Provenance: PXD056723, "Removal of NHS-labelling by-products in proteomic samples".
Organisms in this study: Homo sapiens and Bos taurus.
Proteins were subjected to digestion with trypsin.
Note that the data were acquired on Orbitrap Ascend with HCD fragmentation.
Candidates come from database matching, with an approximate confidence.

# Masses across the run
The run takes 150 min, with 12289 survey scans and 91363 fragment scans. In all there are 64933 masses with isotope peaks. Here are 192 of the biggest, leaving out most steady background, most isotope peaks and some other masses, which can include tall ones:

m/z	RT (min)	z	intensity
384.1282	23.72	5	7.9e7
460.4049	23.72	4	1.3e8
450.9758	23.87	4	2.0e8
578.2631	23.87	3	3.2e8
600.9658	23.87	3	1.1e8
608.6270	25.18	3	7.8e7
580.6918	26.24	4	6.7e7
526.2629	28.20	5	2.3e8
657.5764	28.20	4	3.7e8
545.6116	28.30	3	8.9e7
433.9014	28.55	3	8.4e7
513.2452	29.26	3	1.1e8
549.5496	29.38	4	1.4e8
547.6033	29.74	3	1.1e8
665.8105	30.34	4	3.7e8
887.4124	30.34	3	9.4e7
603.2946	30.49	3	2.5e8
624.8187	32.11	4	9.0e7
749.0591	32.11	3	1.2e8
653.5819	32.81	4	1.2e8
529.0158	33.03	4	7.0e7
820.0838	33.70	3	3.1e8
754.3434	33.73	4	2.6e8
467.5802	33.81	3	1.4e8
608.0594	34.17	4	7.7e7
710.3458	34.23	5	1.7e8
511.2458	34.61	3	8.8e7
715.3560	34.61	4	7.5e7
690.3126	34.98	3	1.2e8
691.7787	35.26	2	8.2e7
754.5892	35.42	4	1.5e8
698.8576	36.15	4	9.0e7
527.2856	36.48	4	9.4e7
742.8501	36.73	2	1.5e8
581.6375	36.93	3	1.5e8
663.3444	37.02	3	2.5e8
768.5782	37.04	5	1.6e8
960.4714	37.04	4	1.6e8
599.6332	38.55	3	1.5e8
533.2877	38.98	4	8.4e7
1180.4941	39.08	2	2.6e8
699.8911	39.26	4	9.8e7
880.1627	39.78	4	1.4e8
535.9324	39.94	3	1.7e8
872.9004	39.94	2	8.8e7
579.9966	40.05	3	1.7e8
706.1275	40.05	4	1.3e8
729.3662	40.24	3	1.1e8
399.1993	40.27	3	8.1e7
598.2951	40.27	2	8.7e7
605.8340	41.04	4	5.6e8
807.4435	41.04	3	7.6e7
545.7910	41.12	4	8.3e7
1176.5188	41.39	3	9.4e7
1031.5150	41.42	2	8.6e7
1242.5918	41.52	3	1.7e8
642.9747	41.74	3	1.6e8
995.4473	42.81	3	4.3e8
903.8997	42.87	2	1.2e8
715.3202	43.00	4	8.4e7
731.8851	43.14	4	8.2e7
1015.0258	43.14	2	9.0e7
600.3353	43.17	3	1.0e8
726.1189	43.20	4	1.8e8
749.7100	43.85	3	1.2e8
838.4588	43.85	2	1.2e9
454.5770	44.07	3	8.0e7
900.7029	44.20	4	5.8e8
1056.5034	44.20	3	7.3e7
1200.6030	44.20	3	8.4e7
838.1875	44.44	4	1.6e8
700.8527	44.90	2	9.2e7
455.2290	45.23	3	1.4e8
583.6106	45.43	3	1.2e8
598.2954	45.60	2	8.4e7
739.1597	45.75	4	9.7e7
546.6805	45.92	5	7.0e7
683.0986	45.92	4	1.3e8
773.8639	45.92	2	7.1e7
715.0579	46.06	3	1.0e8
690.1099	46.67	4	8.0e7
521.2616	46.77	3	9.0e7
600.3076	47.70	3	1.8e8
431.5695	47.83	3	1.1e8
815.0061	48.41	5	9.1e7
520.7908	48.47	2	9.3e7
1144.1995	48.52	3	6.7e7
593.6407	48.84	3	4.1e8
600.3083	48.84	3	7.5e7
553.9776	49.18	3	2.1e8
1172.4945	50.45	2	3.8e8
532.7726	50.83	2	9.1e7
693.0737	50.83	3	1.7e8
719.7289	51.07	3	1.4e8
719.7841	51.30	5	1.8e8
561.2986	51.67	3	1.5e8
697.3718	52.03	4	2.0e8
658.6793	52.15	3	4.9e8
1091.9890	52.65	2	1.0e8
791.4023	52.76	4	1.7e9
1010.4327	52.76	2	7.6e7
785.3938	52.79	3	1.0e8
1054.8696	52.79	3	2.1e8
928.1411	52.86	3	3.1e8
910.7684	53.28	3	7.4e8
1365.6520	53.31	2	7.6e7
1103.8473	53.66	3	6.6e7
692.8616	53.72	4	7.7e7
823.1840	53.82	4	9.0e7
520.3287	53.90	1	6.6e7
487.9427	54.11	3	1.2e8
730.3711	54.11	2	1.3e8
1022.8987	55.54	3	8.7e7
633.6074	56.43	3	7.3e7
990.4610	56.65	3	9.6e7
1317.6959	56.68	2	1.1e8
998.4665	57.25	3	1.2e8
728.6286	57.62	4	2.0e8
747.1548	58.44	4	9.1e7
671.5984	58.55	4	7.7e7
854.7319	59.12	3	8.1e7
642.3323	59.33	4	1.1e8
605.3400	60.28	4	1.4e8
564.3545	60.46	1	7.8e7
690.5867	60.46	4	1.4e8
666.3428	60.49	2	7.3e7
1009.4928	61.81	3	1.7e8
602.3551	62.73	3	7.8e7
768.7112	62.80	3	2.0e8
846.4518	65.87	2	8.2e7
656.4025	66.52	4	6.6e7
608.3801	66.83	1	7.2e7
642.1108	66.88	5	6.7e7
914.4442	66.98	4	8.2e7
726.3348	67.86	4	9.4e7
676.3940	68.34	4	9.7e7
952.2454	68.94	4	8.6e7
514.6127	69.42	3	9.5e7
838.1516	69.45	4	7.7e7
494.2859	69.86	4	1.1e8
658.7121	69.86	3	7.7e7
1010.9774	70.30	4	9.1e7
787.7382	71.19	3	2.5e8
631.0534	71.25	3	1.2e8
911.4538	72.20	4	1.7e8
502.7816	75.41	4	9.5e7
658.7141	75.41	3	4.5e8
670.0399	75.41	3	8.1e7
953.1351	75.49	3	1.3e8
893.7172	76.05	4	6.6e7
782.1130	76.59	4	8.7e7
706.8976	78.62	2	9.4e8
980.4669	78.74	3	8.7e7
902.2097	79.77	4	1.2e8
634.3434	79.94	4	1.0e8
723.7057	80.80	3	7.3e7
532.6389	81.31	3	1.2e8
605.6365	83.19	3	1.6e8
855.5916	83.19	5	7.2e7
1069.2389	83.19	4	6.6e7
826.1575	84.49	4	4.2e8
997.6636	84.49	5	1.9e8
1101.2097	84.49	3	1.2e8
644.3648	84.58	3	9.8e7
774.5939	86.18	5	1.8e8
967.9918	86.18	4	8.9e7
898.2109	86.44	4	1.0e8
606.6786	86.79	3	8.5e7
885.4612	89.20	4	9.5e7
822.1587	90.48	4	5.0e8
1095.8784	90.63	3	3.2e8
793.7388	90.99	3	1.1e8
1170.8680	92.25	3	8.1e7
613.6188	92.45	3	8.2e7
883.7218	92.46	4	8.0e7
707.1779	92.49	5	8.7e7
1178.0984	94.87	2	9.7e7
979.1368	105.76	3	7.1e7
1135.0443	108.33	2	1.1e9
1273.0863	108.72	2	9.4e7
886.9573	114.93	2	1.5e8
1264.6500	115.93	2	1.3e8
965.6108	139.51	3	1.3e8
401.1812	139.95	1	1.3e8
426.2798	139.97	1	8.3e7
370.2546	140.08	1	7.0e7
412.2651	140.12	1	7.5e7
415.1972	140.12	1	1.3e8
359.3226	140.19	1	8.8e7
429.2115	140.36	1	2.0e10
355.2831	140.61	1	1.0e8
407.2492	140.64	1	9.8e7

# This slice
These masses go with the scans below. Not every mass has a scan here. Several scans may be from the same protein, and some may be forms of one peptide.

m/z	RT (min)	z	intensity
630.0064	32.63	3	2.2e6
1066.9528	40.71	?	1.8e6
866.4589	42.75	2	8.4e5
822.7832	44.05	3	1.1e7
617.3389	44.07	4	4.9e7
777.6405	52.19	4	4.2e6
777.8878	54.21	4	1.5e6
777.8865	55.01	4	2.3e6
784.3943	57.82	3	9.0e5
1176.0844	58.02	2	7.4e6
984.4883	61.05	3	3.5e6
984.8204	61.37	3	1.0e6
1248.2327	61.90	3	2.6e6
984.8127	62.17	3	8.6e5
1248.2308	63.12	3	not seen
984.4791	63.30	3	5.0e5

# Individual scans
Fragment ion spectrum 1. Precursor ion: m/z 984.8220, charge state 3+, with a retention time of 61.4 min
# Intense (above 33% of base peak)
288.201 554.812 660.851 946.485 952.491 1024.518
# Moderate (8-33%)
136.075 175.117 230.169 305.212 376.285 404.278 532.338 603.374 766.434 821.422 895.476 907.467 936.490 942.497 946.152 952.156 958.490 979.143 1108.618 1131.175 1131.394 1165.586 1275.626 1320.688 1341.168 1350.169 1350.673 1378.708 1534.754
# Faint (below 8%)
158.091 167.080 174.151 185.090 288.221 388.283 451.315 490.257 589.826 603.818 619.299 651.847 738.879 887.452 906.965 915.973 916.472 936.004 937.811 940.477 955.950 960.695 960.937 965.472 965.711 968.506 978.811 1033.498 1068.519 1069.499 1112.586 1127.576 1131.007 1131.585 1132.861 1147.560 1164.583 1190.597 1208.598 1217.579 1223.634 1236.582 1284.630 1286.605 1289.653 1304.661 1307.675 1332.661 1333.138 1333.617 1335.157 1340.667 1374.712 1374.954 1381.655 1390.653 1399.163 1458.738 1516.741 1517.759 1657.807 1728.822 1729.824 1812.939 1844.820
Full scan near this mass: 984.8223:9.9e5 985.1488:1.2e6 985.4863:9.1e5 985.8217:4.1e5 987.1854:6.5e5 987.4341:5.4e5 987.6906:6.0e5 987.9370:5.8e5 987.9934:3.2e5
Top hit: (tmtpro)-VQAYEEPSVAS(ph)SPN(deam)GK(tmtpro)ESDLR - 90%
Explained peaks:
ion	m/z
precursor-H3PO4³⁺ 13C	952.491
y2	288.201
y7²⁺	554.812
y9²⁺	660.851
b6	1024.518
b1	404.278
precursor-H3PO4³⁺	952.156
b2	532.338
y1	175.117
b3	603.374
b5	895.476
y7	1108.618
tag ion	305.212
precursor-NH3³⁺	979.143
b4	766.434
imm(Y)	136.075
b12-H3PO4	1534.754
b10	1378.708
a1	376.285
y9	1320.688
b9	1307.675
internal-PS-H2O	167.080
y15-H3PO4²⁺ 13C	916.472
y11-H3PO4²⁺	738.879
precursor-H2O³⁺	978.811
y4	490.257
b8	1208.598
b8-H2O	1190.597
y8	1223.634
b9-H2O	1289.653
y9-H2O²⁺	651.847
internal-PS	185.090
y15-H2O²⁺	955.950
y15-H3PO4²⁺	915.973
b20-H3PO4²⁺	1340.667
b14	1844.820
y5	619.299
y8-NH3²⁺	603.818
y1-NH3	158.091

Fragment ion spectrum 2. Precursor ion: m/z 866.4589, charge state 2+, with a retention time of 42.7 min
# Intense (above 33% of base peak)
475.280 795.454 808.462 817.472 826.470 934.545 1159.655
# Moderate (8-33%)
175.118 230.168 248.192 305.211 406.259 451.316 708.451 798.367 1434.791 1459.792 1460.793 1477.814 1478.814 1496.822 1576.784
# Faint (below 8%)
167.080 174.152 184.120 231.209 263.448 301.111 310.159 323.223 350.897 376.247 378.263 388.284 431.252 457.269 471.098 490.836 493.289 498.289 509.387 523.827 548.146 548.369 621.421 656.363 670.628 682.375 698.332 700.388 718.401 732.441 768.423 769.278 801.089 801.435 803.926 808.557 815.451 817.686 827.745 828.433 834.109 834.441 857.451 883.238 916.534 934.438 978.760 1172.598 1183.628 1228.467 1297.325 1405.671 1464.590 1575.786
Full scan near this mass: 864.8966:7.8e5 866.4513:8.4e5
Top hit: (tmtpro)-TS(ph)PQPESGIK(tmtpro) - 99%
Explained peaks:
ion	m/z
precursor-H3PO4²⁺	817.472
y6	934.545
b2-H3PO4	475.280
y8	1159.655
y1	451.316
tag ion	305.211
y4	708.451
b4	798.367
b1	406.259
y3	621.421
precursor-H2O²⁺	857.451
b4-H3PO4	700.388
y6-H2O	916.534
b9-H3PO4	1183.628
a1	378.263

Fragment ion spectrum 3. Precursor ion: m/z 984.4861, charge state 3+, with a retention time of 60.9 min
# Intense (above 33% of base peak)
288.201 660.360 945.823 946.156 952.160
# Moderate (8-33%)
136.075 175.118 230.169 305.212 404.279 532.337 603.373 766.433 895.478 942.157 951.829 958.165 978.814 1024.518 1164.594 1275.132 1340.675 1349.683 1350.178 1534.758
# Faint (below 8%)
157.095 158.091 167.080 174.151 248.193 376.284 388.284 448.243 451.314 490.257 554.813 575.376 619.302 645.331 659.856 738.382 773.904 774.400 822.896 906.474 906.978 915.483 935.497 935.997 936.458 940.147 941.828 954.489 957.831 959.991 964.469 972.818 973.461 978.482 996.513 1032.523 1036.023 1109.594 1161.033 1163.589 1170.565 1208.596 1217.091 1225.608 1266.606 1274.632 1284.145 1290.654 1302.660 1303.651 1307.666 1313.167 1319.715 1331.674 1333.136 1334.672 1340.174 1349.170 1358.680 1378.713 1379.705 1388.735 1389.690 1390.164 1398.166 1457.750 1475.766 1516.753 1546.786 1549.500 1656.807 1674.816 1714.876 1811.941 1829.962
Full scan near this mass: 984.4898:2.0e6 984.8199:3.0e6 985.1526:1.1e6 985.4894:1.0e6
Against scan 1, the neutral mass is about 1.01 Da lighter. Recurring here: that scan's b8, b9, b10, y1, y2, y4, y5 and y7²⁺. Shifted by that mass, divided by the ion's charge: that scan's y9²⁺ to 660.360.
Top hit: (tmtpro)-VQAYEEPSVASS(ph)PNGK(tmtpro)ESDLR - 95%
Explained peaks:
ion	m/z
precursor-H3PO4³⁺ 13C	952.160
y2	288.201
y9²⁺	660.360
precursor-H3PO4³⁺	951.829
b6	1024.518
b1	404.279
precursor-NH3³⁺	978.814
b5	895.478
y1	175.118
b3	603.373
b4	766.433
imm(Y)	136.075
b2	532.337
b12-H3PO4	1534.758
tag ion	305.212
a1	376.284
b9	1307.666
y15²⁺	964.469
b10 13C	1379.705
y9	1319.715
precursor-H2O³⁺	978.482
b10	1378.713
b8	1208.596
b20-H3PO4²⁺	1340.174
y4	490.257
y7²⁺	554.813
y15-H3PO4²⁺	915.483
y1-NH3	158.091
y5	619.302
a3	575.376
b18-NH3²⁺	1266.606
y12-H3PO4	1546.786
y11-H3PO4	1475.766
y10-H3PO4	1388.735
y20-H3PO4²⁺	1225.608
y12-H3PO4²⁺ 13C	774.400
y11-H3PO4²⁺	738.382
y12²⁺	822.896
b9-NH3	1290.654
y15-H3PO4	1829.962
y12-H3PO4²⁺	773.904

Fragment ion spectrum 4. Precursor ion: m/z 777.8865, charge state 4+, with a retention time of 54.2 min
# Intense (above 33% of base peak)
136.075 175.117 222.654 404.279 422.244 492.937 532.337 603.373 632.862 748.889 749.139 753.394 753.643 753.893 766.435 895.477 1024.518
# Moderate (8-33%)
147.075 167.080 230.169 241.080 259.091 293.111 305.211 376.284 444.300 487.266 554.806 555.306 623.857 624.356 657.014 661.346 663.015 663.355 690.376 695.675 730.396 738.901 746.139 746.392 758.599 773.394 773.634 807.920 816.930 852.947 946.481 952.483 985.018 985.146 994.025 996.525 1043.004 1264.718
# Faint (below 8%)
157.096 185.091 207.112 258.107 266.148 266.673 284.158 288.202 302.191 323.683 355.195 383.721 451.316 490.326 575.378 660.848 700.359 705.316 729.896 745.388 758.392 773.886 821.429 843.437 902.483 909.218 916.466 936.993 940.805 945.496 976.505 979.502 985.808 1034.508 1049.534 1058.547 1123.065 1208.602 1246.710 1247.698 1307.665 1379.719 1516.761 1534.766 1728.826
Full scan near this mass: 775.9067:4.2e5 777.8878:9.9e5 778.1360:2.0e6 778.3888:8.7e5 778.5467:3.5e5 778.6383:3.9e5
Relative to scan 1, the neutral mass is about 156.07 Da heavier. Recurring here: scan 1's b2, b3, b4, b5, b6, b8, b9 and y1. Moved by the same mass, divided by the ion's charge: that scan's y7 to 1264.718 (y8 here), y7²⁺ to 632.862 (y8²⁺ here), y9²⁺ to 738.901 (y10²⁺ here).
Top hit: (tmtpro)-VQAYEEPSVAS(ph)SPN(deam)GK(tmtpro)ESDLRR - 90%
Explained peaks:
ion	m/z
b3	603.373
imm(Y)	136.075
y8³⁺	422.244
b6	1024.518
precursor-H3PO4⁴⁺ 13C	753.643
y10³⁺	492.937
b2	532.337
y8²⁺	632.862
precursor-H3PO4⁴⁺ 13C2	753.893
b5	895.477
b4	766.435
y1	175.117
y3²⁺	222.654
b1	404.279
precursor-H3PO4⁴⁺	753.394
y16-H3PO4²⁺	994.025
y10²⁺	738.901
y3	444.300
y16²⁺	1043.004
y10-NH3²⁺	730.396
a1	376.284
y8-NH3²⁺	624.356
internal-EE-H2O	241.080
y16³⁺	695.675
tag ion	305.211
internal-YE	293.111
precursor-NH3⁴⁺	773.634
y8	1264.718
internal-EE	259.091
internal-PS-H2O	167.080
y8-H2O²⁺	623.857
y12-H3PO4²⁺	816.930
a6	996.525
y9²⁺	690.376
b12-H3PO4	1534.766
a3	575.378
y17-H3PO4²⁺	1058.547
internal-PSV-H2O	266.148
y5²⁺	323.683
b8	1208.602
internal-PS-CO	157.096
y10-H2O²⁺	729.896
internal-GK(tmtpro)	490.326
internal-PSVA	355.195
internal-PSV	284.158
y18-H3PO4²⁺	1123.065
y15-H3PO4²⁺	945.496
internal-PS	185.091
b9	1307.665
precursor-NH3⁴⁺ 13C	773.886
y8-H2O	1246.710
y8-NH3	1247.698

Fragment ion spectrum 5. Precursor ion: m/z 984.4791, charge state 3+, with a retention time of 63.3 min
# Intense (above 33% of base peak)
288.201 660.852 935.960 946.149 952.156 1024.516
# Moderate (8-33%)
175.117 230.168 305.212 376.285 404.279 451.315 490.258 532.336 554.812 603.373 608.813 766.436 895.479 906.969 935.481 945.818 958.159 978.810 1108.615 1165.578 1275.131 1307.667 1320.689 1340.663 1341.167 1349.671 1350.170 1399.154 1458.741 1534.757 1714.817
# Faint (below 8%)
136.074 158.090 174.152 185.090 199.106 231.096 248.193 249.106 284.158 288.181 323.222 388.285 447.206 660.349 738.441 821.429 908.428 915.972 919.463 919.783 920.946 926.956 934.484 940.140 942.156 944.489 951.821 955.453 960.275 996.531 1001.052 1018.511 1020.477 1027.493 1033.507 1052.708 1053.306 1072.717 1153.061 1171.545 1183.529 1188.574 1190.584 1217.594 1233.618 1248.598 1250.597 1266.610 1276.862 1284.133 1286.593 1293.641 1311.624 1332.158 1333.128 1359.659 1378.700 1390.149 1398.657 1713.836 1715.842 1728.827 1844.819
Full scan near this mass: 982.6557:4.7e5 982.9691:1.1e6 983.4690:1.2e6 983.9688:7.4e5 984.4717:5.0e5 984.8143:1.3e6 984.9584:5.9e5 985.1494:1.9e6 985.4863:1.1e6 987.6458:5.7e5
The same precursor as scan 3, but 2 min later. The peaks in common include that scan's b5, b6, b9, b10, y1, y2, y4 and y7²⁺.
Top hit: (tmtpro)-VQAYEEPSVASS(ph)PNGK(tmtpro)ESDLR - 80%; else (tmtpro)-VQAYEEPSVAS(ph)SPNGK(tmtpro)ESDLR - 20%
Explained peaks, taking the likeliest candidate:
ion	m/z
y2	288.201
b6	1024.516
y7²⁺	554.812
b1	404.279
y1	175.117
b5	895.479
b3	603.373
precursor-NH3³⁺	978.810
b12-H3PO4	1534.757
y7	1108.615
b2	532.336
a1	376.285
tag ion	305.212
b4	766.436
b9	1307.667
y4	490.258
precursor-H3PO4³⁺	951.821
imm(Y)	136.074
b18-NH3²⁺	1266.610
internal-PSV	284.158
y16-NH3²⁺	1020.477
a4	738.441
b8-H2O	1190.584
b10	1378.700
y1-NH3	158.090
y15-H2O²⁺	955.453

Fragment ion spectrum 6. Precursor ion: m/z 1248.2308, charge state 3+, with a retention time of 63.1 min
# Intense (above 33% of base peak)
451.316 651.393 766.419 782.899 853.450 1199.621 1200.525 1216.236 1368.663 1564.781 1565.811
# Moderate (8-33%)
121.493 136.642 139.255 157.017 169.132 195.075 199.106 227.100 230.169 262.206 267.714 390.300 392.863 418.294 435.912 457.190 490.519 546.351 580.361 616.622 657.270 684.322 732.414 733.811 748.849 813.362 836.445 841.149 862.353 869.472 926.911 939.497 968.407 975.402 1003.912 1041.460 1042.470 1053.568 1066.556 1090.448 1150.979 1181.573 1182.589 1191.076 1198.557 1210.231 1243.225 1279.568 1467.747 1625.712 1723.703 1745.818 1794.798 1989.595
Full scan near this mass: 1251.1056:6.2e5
Top hit: (tmtpro)-LQGEHS(ph)QNGEEEPETEPVGEESISDAEK(tmtpro) - 55%; else (tmtpro)-LQGEHSQNGEEEPET(ph)EPVGEESISDAEK(tmtpro) - 40%
Explained peaks, taking the likeliest candidate:
ion	m/z
y5	853.450
y12	1564.781
y1	451.316
y3	651.393
y10	1368.663
y4	766.419
y12²⁺	782.899
y7	1053.568
b1	418.294
b7-H3PO4	1066.556
b5	869.472
b4	732.414
y2	580.361
internal-EPET	457.190
y11	1467.747
b2	546.351
a1	390.300

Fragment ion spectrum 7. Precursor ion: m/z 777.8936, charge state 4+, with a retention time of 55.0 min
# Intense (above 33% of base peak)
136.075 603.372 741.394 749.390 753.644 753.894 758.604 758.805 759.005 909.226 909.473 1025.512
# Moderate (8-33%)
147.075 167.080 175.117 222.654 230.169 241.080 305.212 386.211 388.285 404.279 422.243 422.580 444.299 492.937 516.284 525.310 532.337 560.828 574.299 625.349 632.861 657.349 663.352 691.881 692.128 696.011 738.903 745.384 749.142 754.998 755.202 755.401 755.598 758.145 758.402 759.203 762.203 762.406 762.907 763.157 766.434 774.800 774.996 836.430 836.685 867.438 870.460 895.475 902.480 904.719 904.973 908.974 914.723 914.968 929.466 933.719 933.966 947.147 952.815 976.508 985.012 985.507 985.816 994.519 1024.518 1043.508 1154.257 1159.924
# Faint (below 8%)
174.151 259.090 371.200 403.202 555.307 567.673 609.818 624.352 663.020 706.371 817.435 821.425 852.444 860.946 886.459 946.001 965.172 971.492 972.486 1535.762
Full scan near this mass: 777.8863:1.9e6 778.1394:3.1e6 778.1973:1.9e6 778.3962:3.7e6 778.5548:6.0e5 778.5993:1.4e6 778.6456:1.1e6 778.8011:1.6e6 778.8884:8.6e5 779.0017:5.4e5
Top hit: (tmtpro)-VQAYEEPS(ph)VASSPN(deam)GK(tmtpro)ESDLRR - 30%; else (tmtpro)-VQAYEEPSVASS(ph)PNGK(tmtpro)ESDLRR picked at isotope +1 - 25%; else (tmtpro)-VQAYEEPS(ph)VASSPNGK(tmtpro)ESDLRR picked at isotope +1 - 20%; else (tmtpro)-VQAYEEPSVAS(ph)SPNGK(tmtpro)ESDLRR picked at isotope +1 - 10%; else something unlisted - 15%
Explained peaks, taking the likeliest candidate:
ion	m/z
imm(Y)	136.075
b3	603.372
b2	532.337
y1	175.117
b6	1024.518
y10³⁺	492.937
b5	895.475
tag ion	305.212
b4	766.434
b1	404.279
y8²⁺	632.861
y8³⁺ 13C	422.580
y8³⁺	422.243
y3²⁺	222.654
y10²⁺	738.903
y3	444.299
y14-NH3²⁺	902.480
y8-NH3²⁺	624.352
y13-H2O²⁺	852.444

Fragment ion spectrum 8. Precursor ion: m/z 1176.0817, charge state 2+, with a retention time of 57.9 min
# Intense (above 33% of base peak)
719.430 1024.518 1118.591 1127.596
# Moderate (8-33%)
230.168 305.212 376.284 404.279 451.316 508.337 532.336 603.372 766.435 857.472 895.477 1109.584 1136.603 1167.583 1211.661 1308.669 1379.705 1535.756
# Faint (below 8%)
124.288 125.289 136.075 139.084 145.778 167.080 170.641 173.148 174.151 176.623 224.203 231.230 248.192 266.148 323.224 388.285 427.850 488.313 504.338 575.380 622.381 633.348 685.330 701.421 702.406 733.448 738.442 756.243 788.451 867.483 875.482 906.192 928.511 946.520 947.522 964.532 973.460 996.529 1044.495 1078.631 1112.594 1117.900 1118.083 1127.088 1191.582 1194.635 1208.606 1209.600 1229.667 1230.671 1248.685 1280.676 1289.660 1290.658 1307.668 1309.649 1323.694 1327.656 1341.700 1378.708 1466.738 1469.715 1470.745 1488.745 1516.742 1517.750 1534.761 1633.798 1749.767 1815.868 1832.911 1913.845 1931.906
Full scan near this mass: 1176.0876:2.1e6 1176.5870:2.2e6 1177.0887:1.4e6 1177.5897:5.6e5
Compared with scan 3, the neutral mass is about 600.29 Da lighter. The peaks in common include that scan's b2, b3, b4, b5, b6, b8, b9 and b10. Shifted by that mass: that scan's y9 to 719.430 (y4 here).
Top hit: (tmtpro)-VQAYEEPSVASS(ph)PNGK(tmtpro) - 95%
Explained peaks:
ion	m/z
y4	719.430
b6	1024.518
b1	404.279
b2	532.336
b5	895.477
b3	603.372
y2	508.337
b4	766.435
tag ion	305.212
a1	376.284
y1	451.316
b10	1378.708
b12-H3PO4	1534.761
y10	1327.656
b9	1307.668
y10-H3PO4 13C	1230.671
y6-H3PO4	875.482
b9-H2O 13C	1290.658
y5-H3PO4	788.451
y10-H3PO4	1229.667
y4-NH3	702.406
a6	996.529
y7	1044.495
b9-H2O	1289.660
y4-H2O	701.421
y6	973.460
y7-H3PO4 13C	947.522
precursor-H3PO4²⁺	1127.088
a5	867.483
a2	504.338
a3	575.380
b8	1208.606
a4	738.442
y7-H3PO4	946.520
b8-NH3	1191.582
y3	622.381
imm(Y)	136.075

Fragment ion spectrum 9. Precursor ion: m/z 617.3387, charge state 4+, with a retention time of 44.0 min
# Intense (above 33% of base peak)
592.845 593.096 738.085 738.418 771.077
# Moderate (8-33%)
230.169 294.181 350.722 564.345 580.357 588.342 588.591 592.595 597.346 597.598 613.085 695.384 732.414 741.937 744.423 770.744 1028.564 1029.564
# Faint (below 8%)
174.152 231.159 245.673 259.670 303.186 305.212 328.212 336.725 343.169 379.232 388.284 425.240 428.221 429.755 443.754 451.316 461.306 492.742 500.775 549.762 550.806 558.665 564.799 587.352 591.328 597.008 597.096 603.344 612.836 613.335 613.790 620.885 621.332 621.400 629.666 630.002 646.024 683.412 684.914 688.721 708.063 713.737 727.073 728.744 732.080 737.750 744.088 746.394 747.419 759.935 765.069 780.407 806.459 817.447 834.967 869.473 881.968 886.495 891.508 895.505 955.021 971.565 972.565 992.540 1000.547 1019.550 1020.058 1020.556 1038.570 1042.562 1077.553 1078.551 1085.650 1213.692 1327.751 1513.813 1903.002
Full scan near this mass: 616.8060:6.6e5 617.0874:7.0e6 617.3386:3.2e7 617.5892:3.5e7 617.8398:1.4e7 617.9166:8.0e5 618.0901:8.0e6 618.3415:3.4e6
Top hit: (tmtpro)-RGS(ph)IGENQIK(tmtpro)DEK(tmtpro) - 99%
Explained peaks:
ion	m/z
precursor-H3PO4⁴⁺	592.845
precursor-H3PO4⁴⁺ 13C	593.096
b3-H3PO4²⁺	294.181
y4²⁺	564.345
precursor-NH3⁴⁺	613.085
y2	580.357
b4-H3PO4²⁺	350.722
y7²⁺	741.937
y3	695.384
y9²⁺	834.967
b6²⁺	492.742
precursor-NH3⁴⁺ 13C	613.335
y5²⁺	620.885
y1	451.316
precursor-H2O⁴⁺	612.836
y10²⁺	891.508
b6-H3PO4²⁺	443.754
tag ion	305.212
b8²⁺	613.790
b7²⁺	549.762
b8-H3PO4²⁺	564.799
y8²⁺	806.459
b5-H3PO4²⁺	379.232
b5²⁺	428.221
b7-H3PO4²⁺	500.775
b3²⁺	343.169
b11³⁺ 13C	630.002
y6²⁺	684.914
b3-H3PO4	587.352
b1²⁺	231.159
b2²⁺	259.670
b7-H3PO4	1000.547
b4-H2O	780.407
b11³⁺	629.666
b10³⁺	591.328

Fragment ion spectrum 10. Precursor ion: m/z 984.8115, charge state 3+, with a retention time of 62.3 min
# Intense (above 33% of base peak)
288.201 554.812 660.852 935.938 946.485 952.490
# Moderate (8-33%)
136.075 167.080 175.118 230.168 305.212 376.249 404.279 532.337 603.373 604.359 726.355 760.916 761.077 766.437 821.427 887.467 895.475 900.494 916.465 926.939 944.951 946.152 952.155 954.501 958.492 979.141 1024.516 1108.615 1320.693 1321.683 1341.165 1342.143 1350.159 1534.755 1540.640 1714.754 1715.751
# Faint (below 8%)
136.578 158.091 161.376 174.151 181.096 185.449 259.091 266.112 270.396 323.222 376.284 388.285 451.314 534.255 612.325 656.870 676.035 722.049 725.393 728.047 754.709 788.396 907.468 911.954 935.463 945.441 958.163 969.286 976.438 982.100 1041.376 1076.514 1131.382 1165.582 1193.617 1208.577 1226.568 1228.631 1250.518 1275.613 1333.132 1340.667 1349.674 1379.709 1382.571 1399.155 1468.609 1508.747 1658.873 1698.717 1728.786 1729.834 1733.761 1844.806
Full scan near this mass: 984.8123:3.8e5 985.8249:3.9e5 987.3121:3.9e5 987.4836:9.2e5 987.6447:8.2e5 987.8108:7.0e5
The same precursor as scan 1. A modification may sit on another residue here, which would move the fragments between the two sites. The peaks in common include scan 1's b6, b14, y1, y2, y7, y7²⁺, y9 and y9²⁺.
Top hit: (tmtpro)-VQAYEEPS(ph)VASSPN(deam)GK(tmtpro)ESDLR - 90%
Explained peaks:
ion	m/z
precursor-H3PO4³⁺ 13C	952.490
y7²⁺	554.812
y2	288.201
y9²⁺	660.852
b6	1024.516
precursor-H3PO4³⁺	952.155
b1	404.279
b3	603.373
tag ion	305.212
y1	175.118
b12-H3PO4	1534.755
precursor-NH3³⁺	979.141
y7	1108.615
b20-H3PO4²⁺ 13C	1341.165
b5	895.475
b2	532.337
b4	766.437
y9	1320.693
imm(Y)	136.075
y8²⁺	612.325
a1	376.284
b20-H3PO4²⁺	1340.667
b18²⁺	1275.613
y1-NH3	158.091
b14	1844.806

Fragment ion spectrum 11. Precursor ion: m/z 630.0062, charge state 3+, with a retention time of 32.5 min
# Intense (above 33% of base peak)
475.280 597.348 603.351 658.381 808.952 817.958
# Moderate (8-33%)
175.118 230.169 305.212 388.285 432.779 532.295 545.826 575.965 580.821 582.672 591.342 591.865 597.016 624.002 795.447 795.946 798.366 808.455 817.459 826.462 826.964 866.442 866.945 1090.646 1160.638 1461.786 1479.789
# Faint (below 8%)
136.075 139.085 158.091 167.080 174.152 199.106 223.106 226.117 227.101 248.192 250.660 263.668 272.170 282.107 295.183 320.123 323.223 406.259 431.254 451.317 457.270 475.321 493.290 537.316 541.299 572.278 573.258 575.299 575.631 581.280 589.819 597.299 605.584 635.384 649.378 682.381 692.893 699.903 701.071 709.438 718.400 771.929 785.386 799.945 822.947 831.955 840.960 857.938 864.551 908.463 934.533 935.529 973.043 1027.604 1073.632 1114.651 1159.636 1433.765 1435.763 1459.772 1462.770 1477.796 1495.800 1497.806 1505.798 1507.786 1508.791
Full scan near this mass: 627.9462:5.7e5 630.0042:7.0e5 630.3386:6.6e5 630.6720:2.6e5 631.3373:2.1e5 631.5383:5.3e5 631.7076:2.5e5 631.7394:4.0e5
Compared with scan 2, this peptide measures about 156.09 Da heavier. Shared peaks include scan 2's b1 and b4. Shifted by that mass: that scan's y4 to 864.551 (y5 here), y6 to 1090.646 (y7 here).
Top hit: (tmtpro)-TS(ph)PQPESGIK(tmtpro)R - 99%
Explained peaks:
ion	m/z
precursor-H3PO4³⁺	597.348
y9²⁺	658.381
b2-H3PO4	475.280
y7²⁺	545.826
y7	1090.646
y1	175.118
b10-H3PO4²⁺	808.455
y5²⁺	432.779
tag ion	305.212
precursor-H2O³⁺	624.002
b4	798.366
y10-H3PO4²⁺	692.893
b1	406.259
y5	864.551
y1-NH3	158.091
y7-NH3²⁺	537.316
y9-H2O²⁺	649.378
b2	573.258

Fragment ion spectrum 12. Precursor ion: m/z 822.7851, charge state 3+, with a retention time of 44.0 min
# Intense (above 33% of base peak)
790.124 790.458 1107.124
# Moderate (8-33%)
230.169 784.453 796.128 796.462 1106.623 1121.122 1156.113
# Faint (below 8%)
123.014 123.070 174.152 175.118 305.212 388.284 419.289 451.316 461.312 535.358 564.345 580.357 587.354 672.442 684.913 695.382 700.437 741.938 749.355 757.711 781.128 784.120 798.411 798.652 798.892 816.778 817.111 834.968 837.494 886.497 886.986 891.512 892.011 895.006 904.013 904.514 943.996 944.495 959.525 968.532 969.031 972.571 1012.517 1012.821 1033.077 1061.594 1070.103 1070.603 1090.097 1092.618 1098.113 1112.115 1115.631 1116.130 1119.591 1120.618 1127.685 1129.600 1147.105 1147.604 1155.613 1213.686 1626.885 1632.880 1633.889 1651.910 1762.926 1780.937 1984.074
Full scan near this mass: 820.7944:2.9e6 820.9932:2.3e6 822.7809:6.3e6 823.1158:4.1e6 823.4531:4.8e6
Same neutral mass as scan 9, in a different charge state and at about the same time. The peaks in common include scan 9's y1, y2, y3, y4²⁺, y6²⁺, y7²⁺, y9²⁺ and y10²⁺.
Top hit: (tmtpro)-RGS(ph)IGENQIK(tmtpro)DEK(tmtpro) - 99%
Explained peaks:
ion	m/z
internal-IK(tmtpro)DE	790.458
precursor-H3PO4³⁺	790.124
y2	580.357
b3-H3PO4	587.354
precursor-NH3³⁺	817.111
tag ion	305.212
y1	451.316
b11-H3PO4²⁺	895.006
y10²⁺ 13C	892.011
b1	461.312
y3	695.382
b4-H3PO4	700.437
b11²⁺ 13C	944.495
y9²⁺	834.968
y7²⁺	741.938
y10²⁺	891.512
b11²⁺	943.996
y6²⁺	684.913
b12-H3PO4²⁺	959.525
y4	1127.685
y4²⁺	564.345
b10-H3PO4²⁺	837.494
y9-NH3	1651.910
b4	798.411
precursor-H2O³⁺	816.778

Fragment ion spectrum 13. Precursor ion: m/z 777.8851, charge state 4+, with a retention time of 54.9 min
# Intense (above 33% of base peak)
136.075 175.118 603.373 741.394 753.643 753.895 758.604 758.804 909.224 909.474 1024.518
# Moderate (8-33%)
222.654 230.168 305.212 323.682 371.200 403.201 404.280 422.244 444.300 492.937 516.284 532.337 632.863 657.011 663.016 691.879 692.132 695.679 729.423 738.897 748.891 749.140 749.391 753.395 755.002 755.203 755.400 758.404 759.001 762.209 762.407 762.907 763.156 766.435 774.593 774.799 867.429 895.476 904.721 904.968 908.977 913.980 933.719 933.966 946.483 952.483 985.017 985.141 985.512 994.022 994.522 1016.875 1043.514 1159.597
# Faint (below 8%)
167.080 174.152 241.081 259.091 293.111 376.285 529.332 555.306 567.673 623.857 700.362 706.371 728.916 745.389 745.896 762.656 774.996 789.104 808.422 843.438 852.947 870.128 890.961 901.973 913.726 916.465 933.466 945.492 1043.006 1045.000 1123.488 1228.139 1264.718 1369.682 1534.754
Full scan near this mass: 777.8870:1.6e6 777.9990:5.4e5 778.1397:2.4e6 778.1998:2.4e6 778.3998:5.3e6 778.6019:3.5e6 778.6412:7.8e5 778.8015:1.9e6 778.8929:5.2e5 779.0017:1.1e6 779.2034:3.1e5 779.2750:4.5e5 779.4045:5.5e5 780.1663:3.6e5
The same precursor as scan 4. A modification may sit on another residue here, which would move the fragments between the two sites. Shared peaks include that scan's y5²⁺, y8, y8²⁺, y8³⁺, y10²⁺, y10³⁺, y16²⁺ and y16³⁺.
Top hit: (tmtpro)-VQAYEEPS(ph)VASSPN(deam)GK(tmtpro)ESDLRR - 90%
Explained peaks:
ion	m/z
b3	603.373
imm(Y)	136.075
precursor-H3PO4⁴⁺ 13C	753.643
b6	1024.518
precursor-H3PO4⁴⁺ 13C2	753.895
y1	175.118
y10³⁺	492.937
b5	895.476
b2	532.337
y16-H3PO4²⁺ 13C	994.522
precursor-H3PO4⁴⁺	753.395
b1	404.280
b4	766.435
y16-H3PO4²⁺	994.022
y8³⁺	422.244
y3²⁺	222.654
y8²⁺	632.863
y10²⁺	738.897
tag ion	305.212
y16²⁺ 13C	1043.514
y3	444.300
y16³⁺	695.679
y5²⁺	323.682
b12-H3PO4	1534.754
a1	376.285
y16²⁺	1043.006
y8-H2O²⁺	623.857
y14-H2O²⁺	901.973
y15-H3PO4²⁺	945.492
y8	1264.718

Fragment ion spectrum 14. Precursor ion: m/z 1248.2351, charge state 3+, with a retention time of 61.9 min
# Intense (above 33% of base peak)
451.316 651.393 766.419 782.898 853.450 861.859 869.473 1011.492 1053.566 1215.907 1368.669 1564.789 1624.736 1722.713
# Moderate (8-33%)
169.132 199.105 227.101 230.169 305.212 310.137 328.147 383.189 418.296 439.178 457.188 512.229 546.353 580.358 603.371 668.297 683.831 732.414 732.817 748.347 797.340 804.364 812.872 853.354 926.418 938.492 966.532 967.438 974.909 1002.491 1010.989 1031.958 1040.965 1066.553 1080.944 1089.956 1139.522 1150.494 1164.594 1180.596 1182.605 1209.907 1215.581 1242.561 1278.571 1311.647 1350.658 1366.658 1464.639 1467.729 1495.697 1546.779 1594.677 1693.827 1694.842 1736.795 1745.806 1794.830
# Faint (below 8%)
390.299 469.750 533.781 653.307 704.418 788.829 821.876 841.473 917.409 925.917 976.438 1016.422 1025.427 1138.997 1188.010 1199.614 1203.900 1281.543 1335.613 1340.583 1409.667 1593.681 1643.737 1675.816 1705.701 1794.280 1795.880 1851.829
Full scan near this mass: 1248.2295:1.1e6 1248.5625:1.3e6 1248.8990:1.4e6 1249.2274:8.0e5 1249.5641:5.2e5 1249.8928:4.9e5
Top hit: (tmtpro)-LQGEHS(ph)QNGEEEPETEPVGEESISDAEK(tmtpro) - 99%
Explained peaks:
ion	m/z
y12	1564.789
y5	853.450
y3	651.393
y10	1368.669
y1	451.316
y16²⁺ 13C	1011.492
b12²⁺	861.859
b12-H3PO4	1624.736
y12²⁺	782.898
b12	1722.713
y7	1053.566
y4	766.419
b5	869.473
y16²⁺	1010.989
b12-H3PO4²⁺	812.872
b4	732.414
b16²⁺	1089.956
y2	580.358
y8	1182.605
b1	418.296
y6	966.532
internal-EP	227.101
b2	546.353
internal-EPET	457.188
b16-H2O²⁺	1080.944
b7-H3PO4	1066.553
tag ion	305.212
b6-H3PO4	938.492
b11²⁺	797.340
b10²⁺	732.817
precursor-NH3³⁺	1242.561
b16-H3PO4²⁺	1040.965
internal-PET	328.147
b10-H3PO4²⁺	683.831
internal-EPVG	383.189
b11-H3PO4	1495.697
b10-H3PO4	1366.658
internal-PET-H2O	310.137
b11-H3PO4²⁺	748.347
y9	1311.647
y13 13C	1694.842
b3	603.371
internal-PVGEE	512.229
b14-H3PO4²⁺ 13C	926.418
b12-NH3²⁺	853.354
b8-H3PO4	1180.596
y13	1693.827
b9²⁺	668.297
b14²⁺	974.909
y11	1467.729
b10	1464.639
b8	1278.571
b11 13C	1594.677
precursor-H3PO4³⁺	1215.581
y12-H2O	1546.779
internal-EP-CO	199.105
y10-H2O	1350.658
y8-H2O	1164.594
b6-H3PO4²⁺	469.750
b18²⁺	1188.010
a4	704.418
b7-H3PO4²⁺	533.781
y13-H2O	1675.816
b15-H3PO4²⁺	976.438
b11	1593.681
b12-NH3	1705.701
b11-NH3²⁺	788.829
a5	841.473
b15²⁺	1025.427
b15-H2O²⁺	1016.422
a1	390.299
internal-PETEPV	653.307
b14-H3PO4²⁺	925.917

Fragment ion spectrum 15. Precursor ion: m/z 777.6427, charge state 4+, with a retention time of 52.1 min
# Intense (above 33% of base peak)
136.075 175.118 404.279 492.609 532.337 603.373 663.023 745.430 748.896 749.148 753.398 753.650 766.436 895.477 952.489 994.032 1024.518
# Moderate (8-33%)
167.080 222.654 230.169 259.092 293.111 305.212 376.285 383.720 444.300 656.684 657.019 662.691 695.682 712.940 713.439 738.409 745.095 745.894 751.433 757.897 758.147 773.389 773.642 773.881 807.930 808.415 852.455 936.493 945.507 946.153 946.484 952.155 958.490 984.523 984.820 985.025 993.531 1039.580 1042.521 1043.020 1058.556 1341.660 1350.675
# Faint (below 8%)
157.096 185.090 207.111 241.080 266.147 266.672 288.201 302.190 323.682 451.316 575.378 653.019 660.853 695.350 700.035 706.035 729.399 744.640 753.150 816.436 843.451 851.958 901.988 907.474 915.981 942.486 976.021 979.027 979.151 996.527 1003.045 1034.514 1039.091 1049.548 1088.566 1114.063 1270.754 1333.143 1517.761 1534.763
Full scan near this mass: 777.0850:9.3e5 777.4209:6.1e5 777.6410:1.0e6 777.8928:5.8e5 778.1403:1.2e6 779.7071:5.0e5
Compared with scan 13, this peptide measures about 0.97 Da lighter. Shared peaks include scan 13's b3, b4, b5, b6, y1, y3, y3²⁺ and y5²⁺. Moved by the same mass, divided by the ion's charge: that scan's y10²⁺ to 738.409, y10³⁺ to 492.609, y16²⁺ to 1042.521, y16³⁺ to 695.350.
Top hit: (tmtpro)-VQAYEEPSVASS(ph)PNGK(tmtpro)ESDLRR - 70%; else (tmtpro)-VQAYEEPSVAS(ph)SPNGK(tmtpro)ESDLRR - 25%
Explained peaks, taking the likeliest candidate:
ion	m/z
imm(Y)	136.075
b3	603.373
b6	1024.518
y10³⁺	492.609
b2	532.337
b4	766.436
y1	175.118
b5	895.477
b1	404.279
y3²⁺	222.654
y16-H3PO4²⁺	993.531
y16²⁺ 13C	1043.020
y10²⁺	738.409
tag ion	305.212
y3	444.300
precursor-NH3⁴⁺ 13C	773.642
y16²⁺	1042.521
y13-H3PO4²⁺ 13C	852.455
a1	376.285
precursor-NH3⁴⁺	773.389
y5²⁺	323.682
b12-H3PO4	1534.763
y12-H3PO4²⁺	816.436
y13-H3PO4²⁺	851.958
y10-H2O²⁺	729.399
a3	575.378
a6	996.527
y16³⁺	695.350
precursor-H3PO4⁴⁺	753.150

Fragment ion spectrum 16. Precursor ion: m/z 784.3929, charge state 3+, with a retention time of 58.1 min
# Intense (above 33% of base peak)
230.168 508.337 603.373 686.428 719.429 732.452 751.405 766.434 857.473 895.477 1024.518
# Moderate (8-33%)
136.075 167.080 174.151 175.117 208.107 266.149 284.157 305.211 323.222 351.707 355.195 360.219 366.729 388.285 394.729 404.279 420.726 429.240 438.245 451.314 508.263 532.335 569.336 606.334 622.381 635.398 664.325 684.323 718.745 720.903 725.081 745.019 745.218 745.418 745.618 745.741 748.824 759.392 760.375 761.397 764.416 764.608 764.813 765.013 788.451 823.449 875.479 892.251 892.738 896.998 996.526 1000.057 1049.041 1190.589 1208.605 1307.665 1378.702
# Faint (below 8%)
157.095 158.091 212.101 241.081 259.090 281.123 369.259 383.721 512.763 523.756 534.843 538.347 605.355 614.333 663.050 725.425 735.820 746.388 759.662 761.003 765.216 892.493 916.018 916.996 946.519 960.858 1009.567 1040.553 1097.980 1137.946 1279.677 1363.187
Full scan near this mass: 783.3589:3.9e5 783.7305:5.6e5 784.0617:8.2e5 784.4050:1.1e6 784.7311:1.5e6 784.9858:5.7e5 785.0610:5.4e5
Same neutral mass as scan 8, in a different charge state and at about the same time. Recurring here: scan 8's b6, b8, b9, b10, y1, y2, y3 and y4.
Top hit: (tmtpro)-VQAYEEPSVASS(ph)PNGK(tmtpro) - 98%
Explained peaks:
ion	m/z
b6	1024.518
b3	603.373
b5	895.477
y4	719.429
y2	508.337
b4	766.434
imm(Y)	136.075
tag ion	305.211
b2	532.335
y1	451.314
b1	404.279
y5-H3PO4²⁺	394.729
b8	1208.605
y3	622.381
y6-H3PO4²⁺	438.245
y4²⁺	360.219
y5-H3PO4	788.451
b10	1378.702
b8-H2O	1190.589
internal-PSV-H2O	266.149
y10²⁺	664.325
b9	1307.665
y6-H3PO4	875.479
a6	996.526
internal-PSVA	355.195
y4-NH3²⁺	351.707
internal-PSV	284.157
y7-H3PO4	946.519
y3-NH3	605.355
a9	1279.677

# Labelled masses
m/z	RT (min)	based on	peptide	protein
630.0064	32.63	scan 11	(tmtpro)-TS(ph)PQPESGIK(tmtpro)R	RILPL1
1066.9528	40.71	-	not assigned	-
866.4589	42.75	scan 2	(tmtpro)-TS(ph)PQPESGIK(tmtpro)	RILPL1
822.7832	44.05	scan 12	(tmtpro)-RGS(ph)IGENQIK(tmtpro)DEK(tmtpro)	a variant or close relative of CALD1
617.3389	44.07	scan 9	(tmtpro)-RGS(ph)IGENQIK(tmtpro)DEK(tmtpro)	a variant or close relative of CALD1
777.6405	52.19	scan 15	(tmtpro)-VQAYEEPSVASS(ph)PNGK(tmtpro)ESDLRR (site uncertain)	POP1
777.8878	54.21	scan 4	(tmtpro)-VQAYEEPSVAS(ph)SPN(deam)GK(tmtpro)ESDLRR	POP1
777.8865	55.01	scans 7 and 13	(tmtpro)-VQAYEEPS(ph)VASSPN(deam)GK(tmtpro)ESDLRR	POP1
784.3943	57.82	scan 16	(tmtpro)-VQAYEEPSVASS(ph)PNGK(tmtpro)	POP1
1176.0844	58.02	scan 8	(tmtpro)-VQAYEEPSVASS(ph)PNGK(tmtpro)	POP1
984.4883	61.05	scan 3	(tmtpro)-VQAYEEPSVASS(ph)PNGK(tmtpro)ESDLR	POP1
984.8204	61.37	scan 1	(tmtpro)-VQAYEEPSVAS(ph)SPN(deam)GK(tmtpro)ESDLR	POP1
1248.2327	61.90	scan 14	(tmtpro)-LQGEHS(ph)QNGEEEPETEPVGEESISDAEK(tmtpro)	RILPL1
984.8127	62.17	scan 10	(tmtpro)-VQAYEEPS(ph)VASSPN(deam)GK(tmtpro)ESDLR	POP1
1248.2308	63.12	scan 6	(tmtpro)-LQGEHS(ph)QNGEEEPETEPVGEESISDAEK(tmtpro) (site uncertain)	RILPL1
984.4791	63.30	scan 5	(tmtpro)-VQAYEEPSVASS(ph)PNGK(tmtpro)ESDLR (site uncertain)	POP1

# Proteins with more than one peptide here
- Scans 1, 3, 4, 5, 7, 8, 10, 13, 15 and 16: 3 peptides of Ribonucleases P/MRP protein subunit POP1 (POP1, Q99575). These scans cover residues 719-740 of its 1024 residues.
- Scans 2, 6, 11 and 14: 3 peptides of RILP-like protein 1 (RILPL1, Q5EBL4). These scans cover residues 254-281 and 345-355 of its 403 residues.